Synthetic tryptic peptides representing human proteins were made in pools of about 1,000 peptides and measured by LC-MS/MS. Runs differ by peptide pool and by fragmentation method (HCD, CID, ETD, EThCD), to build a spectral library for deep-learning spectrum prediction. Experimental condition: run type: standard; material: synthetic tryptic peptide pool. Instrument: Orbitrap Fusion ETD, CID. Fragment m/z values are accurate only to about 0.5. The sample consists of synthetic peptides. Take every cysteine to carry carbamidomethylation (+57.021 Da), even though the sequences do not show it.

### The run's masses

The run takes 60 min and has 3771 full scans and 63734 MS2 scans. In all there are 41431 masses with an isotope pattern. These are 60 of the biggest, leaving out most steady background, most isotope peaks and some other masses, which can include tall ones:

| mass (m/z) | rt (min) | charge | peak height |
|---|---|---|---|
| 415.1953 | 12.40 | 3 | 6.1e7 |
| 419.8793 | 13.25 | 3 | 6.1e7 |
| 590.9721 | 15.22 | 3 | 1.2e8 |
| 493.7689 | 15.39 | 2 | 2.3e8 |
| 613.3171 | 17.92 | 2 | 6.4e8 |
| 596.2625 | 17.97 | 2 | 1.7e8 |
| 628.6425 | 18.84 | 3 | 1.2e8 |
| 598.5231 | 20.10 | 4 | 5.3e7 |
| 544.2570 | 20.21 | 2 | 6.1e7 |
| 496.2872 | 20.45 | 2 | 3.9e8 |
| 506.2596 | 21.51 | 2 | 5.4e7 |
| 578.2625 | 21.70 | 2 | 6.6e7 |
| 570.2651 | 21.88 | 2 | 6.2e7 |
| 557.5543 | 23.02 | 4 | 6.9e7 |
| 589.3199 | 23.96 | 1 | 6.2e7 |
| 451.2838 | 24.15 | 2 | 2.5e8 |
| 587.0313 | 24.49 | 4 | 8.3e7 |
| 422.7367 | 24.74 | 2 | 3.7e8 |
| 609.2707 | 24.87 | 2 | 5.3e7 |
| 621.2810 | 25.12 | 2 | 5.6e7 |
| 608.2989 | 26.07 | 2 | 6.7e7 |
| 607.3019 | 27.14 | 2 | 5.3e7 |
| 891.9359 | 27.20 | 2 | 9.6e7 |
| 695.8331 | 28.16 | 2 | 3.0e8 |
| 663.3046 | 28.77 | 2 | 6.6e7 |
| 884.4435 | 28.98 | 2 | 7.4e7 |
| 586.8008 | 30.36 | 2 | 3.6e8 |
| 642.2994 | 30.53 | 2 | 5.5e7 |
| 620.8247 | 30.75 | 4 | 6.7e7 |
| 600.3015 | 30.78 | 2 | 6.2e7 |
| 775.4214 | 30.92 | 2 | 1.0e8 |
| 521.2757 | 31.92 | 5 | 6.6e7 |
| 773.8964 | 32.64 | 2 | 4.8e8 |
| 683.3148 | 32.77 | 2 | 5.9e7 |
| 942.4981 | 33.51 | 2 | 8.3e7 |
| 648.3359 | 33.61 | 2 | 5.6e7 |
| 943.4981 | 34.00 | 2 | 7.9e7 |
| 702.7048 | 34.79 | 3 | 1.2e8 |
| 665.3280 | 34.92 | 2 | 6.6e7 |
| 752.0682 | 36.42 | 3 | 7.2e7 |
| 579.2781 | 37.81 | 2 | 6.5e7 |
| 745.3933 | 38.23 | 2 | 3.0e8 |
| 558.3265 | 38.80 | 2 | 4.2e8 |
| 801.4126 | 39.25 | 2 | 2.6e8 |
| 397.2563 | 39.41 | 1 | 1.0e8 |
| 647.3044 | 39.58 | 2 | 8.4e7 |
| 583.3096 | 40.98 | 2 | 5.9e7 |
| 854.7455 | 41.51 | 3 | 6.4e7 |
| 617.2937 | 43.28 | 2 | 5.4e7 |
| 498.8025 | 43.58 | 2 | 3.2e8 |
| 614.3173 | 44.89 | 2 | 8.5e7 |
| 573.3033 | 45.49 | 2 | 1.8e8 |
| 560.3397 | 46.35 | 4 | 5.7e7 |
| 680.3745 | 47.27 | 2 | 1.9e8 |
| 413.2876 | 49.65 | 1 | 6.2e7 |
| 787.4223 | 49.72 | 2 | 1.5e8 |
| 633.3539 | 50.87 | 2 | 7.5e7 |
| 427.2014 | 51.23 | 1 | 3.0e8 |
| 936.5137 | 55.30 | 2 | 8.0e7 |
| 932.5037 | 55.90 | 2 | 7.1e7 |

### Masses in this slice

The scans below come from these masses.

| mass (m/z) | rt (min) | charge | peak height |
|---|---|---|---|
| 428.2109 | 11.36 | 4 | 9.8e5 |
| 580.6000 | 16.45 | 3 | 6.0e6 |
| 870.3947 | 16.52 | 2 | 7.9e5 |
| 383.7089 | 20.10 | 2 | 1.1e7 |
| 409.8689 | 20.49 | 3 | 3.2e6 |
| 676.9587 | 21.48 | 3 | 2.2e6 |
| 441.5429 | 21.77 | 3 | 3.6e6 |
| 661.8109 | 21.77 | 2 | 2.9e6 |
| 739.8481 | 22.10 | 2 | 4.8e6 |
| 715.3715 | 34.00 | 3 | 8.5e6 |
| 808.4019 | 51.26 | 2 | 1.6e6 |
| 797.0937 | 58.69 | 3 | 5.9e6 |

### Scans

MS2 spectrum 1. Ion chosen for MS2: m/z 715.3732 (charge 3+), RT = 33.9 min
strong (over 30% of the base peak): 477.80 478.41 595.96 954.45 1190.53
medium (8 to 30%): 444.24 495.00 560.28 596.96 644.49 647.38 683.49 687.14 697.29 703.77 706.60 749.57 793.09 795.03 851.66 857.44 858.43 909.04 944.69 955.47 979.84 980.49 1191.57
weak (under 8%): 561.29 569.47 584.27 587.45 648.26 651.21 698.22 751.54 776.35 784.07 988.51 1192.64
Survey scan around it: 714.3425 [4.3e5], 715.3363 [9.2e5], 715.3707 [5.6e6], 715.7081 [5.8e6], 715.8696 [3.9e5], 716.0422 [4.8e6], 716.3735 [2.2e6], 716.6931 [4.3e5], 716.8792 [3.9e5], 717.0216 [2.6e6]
Matches:
#1 LPEEHAVLVSDPPLSPSSNR - high, 90%
Marked peaks:
477.80  y9(2+)
595.96  b11(2+)
1190.53  b11
954.45  y9
1191.57  b11 13C
857.44  y8
560.28  y5
955.47  y9 13C
793.09  b15(2+)
647.38  y6
644.49  b12(2+)
749.57  b14(2+)
858.43  y8 13C
495.00  b9(2+)
784.07  b15-H2O(2+)
776.35  b7
988.51  b9
561.29  y5 13C
648.26  y6 13C

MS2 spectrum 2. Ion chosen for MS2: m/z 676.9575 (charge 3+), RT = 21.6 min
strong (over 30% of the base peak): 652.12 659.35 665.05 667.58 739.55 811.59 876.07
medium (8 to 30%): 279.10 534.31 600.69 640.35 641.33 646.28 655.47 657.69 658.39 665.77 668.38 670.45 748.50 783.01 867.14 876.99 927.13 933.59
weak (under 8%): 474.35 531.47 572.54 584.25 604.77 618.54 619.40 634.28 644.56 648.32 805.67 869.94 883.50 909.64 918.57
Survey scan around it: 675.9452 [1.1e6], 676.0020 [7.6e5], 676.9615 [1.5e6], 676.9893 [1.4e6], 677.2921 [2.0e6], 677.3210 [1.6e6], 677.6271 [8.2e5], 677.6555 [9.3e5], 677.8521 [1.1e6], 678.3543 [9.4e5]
Matches:
#1 YDEGSYTCSVQTQHEPK - high, 90%
Marked peaks:
876.07  y15(2+)
811.59  y14(2+)
739.55  y12(2+) or y6
933.59  y16(2+)
867.14  y15-H2O(2+) or y7
783.01  y13(2+)
657.69  y11(2+)
279.10  b2
534.31  b5-H2O

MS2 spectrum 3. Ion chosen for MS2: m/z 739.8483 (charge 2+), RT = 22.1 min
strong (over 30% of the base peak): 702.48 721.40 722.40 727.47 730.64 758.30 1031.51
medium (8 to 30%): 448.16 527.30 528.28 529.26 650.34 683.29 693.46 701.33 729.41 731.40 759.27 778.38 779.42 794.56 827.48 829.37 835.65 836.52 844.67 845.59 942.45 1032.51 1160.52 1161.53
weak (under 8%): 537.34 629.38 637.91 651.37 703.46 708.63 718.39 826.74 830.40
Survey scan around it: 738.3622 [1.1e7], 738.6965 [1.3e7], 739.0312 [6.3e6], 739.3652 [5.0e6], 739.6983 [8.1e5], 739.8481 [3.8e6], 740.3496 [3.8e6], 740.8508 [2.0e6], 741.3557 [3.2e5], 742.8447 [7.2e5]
Matches:
#1 HPSSQLAGPGVEGGEG - very high, 99%
Marked peaks:
721.40  b7
758.30  y9
702.48  b15(2+)
1031.51  b11
730.64  prec-H2O(2+)
722.40  b7 13C
650.34  b6
778.38  b8
829.37  y10
701.33  y8
759.27  y9 13C
1160.52  b12
1032.51  b11 13C
448.16  y5
1161.53  b12 13C
779.42  b8 13C
683.29  y8-H2O
942.45  y11
637.91  b14(2+)
830.40  y10 13C
651.37  b6 13C
537.34  b5

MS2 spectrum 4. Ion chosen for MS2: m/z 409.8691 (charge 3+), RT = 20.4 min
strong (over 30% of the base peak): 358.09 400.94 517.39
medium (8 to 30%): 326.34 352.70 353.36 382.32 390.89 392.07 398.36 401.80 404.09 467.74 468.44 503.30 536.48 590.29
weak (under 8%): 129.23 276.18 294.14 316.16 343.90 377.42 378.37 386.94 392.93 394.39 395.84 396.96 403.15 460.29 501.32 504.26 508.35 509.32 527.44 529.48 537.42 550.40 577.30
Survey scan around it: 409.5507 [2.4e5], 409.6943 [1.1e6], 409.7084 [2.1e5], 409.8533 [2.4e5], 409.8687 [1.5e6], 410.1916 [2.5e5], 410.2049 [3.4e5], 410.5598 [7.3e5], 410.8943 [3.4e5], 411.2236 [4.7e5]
Matches:
#1 GVHGPEGFHYK - moderate, 80%
Marked peaks:
358.09  y9(3+)
536.48  y9(2+)
404.09  prec-H2O(3+)
467.74  y8(2+)
326.34  y5(2+)
276.18  b3-H2O
294.14  b3

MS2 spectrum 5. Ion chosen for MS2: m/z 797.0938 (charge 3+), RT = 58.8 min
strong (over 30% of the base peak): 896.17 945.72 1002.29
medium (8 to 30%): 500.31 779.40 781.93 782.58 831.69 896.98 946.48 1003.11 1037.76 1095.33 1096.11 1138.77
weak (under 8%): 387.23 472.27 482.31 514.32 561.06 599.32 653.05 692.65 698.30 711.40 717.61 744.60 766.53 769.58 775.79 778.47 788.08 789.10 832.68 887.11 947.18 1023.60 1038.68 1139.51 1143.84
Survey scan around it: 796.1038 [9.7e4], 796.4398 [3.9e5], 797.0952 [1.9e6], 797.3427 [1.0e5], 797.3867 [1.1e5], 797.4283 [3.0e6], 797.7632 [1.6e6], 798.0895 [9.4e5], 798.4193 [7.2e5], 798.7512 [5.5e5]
Matches:
#1 LSDAIVEVEEALIQIHDPELR - very high, 99%
Marked peaks:
945.72  y16(2+)
896.17  y15(2+)
1002.29  y17(2+)
1095.33  y19(2+)
831.69  y14(2+)
781.93  y13(2+)
1037.76  y18(2+)
1138.77  y20(2+)
500.31  b5
387.23  b4
717.61  y12(2+)
561.06  y9(2+)
599.32  b6
514.32  y4
653.05  y11(2+)
766.53  y6
482.31  b5-H2O

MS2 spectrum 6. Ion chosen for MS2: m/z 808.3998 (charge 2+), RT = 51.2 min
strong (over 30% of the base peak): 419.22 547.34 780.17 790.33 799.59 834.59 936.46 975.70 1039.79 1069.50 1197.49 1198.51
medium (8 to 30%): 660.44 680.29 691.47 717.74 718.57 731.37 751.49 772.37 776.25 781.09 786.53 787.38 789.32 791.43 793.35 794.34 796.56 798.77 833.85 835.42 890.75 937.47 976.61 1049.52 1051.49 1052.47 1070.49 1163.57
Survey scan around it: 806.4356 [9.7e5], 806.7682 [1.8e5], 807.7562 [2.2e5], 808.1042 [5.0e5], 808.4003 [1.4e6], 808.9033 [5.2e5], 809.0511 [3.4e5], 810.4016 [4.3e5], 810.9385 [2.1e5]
Matches:
#1 SFAFNIM[+15.9949]EIQPFR - very high, 99%
Marked peaks:
419.22  y3
547.34  y4
1197.49  b10
799.59  prec-H2O(2+)
936.46  y7
1069.50  b9
1198.51  b10 13C
789.32  y6
1163.57  y9
1049.52  y8
691.47  y11(2+)
937.47  y7 13C
680.29  b6
1052.47  b9-NH3
772.37  y6-NH3
1051.49  b9-H2O
660.44  y5
1070.49  b9 13C

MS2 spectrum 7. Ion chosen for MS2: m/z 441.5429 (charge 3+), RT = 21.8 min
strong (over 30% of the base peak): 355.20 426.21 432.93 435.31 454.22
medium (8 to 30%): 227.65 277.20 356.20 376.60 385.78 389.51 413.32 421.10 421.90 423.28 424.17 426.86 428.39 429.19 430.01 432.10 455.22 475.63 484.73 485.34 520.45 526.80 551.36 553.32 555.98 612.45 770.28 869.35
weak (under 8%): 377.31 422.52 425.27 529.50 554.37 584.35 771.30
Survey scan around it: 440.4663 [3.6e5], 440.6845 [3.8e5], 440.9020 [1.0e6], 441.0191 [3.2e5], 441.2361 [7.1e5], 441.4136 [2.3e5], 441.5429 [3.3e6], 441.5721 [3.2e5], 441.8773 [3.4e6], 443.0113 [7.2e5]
Matches:
#1 FHDPDSAVVAQH - very high, 99%
Marked peaks:
435.31  b8(2+)
454.22  y4
426.21  b8-H2O(2+)
355.20  y3
484.73  b9(2+)
385.78  b7(2+)
770.28  b7
553.32  y5
277.20  y5(2+)
455.22  y4 13C
227.65  y4(2+)
520.45  b10(2+)
869.35  b8
554.37  y5 13C
771.30  b7 13C

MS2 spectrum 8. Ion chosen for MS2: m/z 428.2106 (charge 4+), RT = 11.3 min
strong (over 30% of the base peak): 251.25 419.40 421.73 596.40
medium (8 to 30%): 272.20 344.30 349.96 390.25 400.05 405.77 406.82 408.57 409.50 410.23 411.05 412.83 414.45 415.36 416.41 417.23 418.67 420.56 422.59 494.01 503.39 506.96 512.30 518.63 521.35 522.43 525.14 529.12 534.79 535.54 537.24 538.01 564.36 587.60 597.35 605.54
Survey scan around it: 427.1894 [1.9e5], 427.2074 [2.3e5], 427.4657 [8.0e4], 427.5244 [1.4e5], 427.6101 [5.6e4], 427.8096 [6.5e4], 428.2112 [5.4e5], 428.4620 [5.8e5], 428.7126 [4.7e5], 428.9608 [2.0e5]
Matches:
#1 HSSSHTSGIEADTKPR - very high, 99%
Marked peaks:
251.25  y4(2+)
596.40  b12-H2O(2+)
605.54  b12(2+)
272.20  y2
537.24  y10(2+)
512.30  b10(2+)
494.01  y9(2+)

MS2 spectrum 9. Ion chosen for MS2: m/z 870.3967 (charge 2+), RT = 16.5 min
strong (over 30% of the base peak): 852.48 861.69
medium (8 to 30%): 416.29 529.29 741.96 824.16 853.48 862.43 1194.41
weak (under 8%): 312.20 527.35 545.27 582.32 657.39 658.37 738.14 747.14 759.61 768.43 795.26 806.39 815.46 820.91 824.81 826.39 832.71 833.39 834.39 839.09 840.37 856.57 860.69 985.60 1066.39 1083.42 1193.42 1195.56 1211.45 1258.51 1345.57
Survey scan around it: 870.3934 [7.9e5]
Matches:
#1 QEHSGSEEAQKPNLEG - very high, 99%
Marked peaks:
861.69  prec-H2O(2+)
741.96  y14(2+)
529.29  y5
824.16  b15-H2O(2+)
1194.41  b11-NH3
1066.39  b10-NH3
657.39  y6
806.39  y15(2+)
856.57  y8
1193.42  b11-H2O
1345.57  y13
1195.56  b11-NH3 13C
738.14  b7-NH3
1211.45  b11
1083.42  b10
985.60  y9
658.37  y6 13C
1258.51  y12

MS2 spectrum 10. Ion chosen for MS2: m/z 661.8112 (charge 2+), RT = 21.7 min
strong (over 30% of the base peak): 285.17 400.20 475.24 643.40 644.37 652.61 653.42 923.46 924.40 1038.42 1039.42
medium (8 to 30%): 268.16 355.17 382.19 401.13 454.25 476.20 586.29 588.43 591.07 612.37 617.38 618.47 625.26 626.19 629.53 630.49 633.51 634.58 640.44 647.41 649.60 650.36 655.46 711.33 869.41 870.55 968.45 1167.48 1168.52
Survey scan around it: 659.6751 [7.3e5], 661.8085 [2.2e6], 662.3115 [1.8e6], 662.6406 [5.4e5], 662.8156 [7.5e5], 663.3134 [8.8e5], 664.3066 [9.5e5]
Same neutral mass as scan 7, in a different charge state and at about the same time. Recurring here: that scan's b8, y3 and y4.
Matches:
#1 FHDPDSAVVAQH - very high, 99%
Marked peaks:
923.46  y9
1038.42  y10
652.61  prec-H2O(2+)
285.17  b2
400.20  b3
924.40  y9 13C
588.43  y11(2+)
1167.48  b11
869.41  b8
968.45  b9
454.25  y4
382.19  b3-H2O
870.55  b8 13C
401.13  b3 13C
355.17  y3
612.37  b5
1168.52  b11 13C
711.33  y7

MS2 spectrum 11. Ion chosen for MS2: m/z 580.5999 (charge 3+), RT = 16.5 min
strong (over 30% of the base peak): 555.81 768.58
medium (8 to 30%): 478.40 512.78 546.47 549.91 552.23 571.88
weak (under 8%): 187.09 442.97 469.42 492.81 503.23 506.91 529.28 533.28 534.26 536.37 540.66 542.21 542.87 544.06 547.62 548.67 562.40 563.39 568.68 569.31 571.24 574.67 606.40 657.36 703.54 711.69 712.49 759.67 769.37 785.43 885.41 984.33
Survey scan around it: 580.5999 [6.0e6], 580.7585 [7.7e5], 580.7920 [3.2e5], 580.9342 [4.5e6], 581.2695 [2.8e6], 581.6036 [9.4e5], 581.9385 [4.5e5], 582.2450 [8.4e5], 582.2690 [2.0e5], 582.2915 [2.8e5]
Matches:
#1 QEHSGSEEAQKPNLEG - high, 90%
Marked peaks:
555.81  b15(3+)
768.58  b14(2+)
478.40  b9(2+)
512.78  b14(3+)
542.21  b10(2+)
606.40  b11(2+)
657.36  y6
785.43  y7
442.97  b8(2+)
529.28  y5
187.09  y2-H2O

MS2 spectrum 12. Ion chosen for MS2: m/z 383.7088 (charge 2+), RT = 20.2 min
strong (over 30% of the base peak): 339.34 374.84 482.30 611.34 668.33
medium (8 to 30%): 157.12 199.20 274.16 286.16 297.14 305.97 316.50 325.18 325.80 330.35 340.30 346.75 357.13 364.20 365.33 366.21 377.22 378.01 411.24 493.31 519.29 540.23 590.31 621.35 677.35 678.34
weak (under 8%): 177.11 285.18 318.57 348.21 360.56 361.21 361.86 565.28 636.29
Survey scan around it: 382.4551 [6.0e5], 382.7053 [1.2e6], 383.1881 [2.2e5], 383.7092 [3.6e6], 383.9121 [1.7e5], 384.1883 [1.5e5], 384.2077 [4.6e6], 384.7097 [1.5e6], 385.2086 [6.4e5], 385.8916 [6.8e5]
Matches:
#1 LIHEPSA - very high, 99%
Marked peaks:
374.84  prec-H2O(2+)
339.34  b6(2+)
677.35  b6
493.31  b4
540.23  y5
274.16  y3
364.20  b3
199.20  a2
678.34  b6 13C
590.31  b5
177.11  y2
636.29  y6-NH3

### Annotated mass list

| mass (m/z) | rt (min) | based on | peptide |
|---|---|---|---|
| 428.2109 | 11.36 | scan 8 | HSSSHTSGIEADTKPR |
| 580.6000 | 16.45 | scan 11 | QEHSGSEEAQKPNLEG |
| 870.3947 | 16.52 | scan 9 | QEHSGSEEAQKPNLEG |
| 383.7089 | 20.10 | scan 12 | LIHEPSA |
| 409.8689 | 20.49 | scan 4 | GVHGPEGFHYK (uncertain) |
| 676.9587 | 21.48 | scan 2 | YDEGSYTCSVQTQHEPK |
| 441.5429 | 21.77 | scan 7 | FHDPDSAVVAQH |
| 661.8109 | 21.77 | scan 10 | FHDPDSAVVAQH |
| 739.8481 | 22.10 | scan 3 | HPSSQLAGPGVEGGEG |
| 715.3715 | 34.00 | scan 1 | LPEEHAVLVSDPPLSPSSNR |
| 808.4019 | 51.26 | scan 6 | SFAFNIM[+15.9949]EIQPFR |
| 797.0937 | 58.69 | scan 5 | LSDAIVEVEEALIQIHDPELR |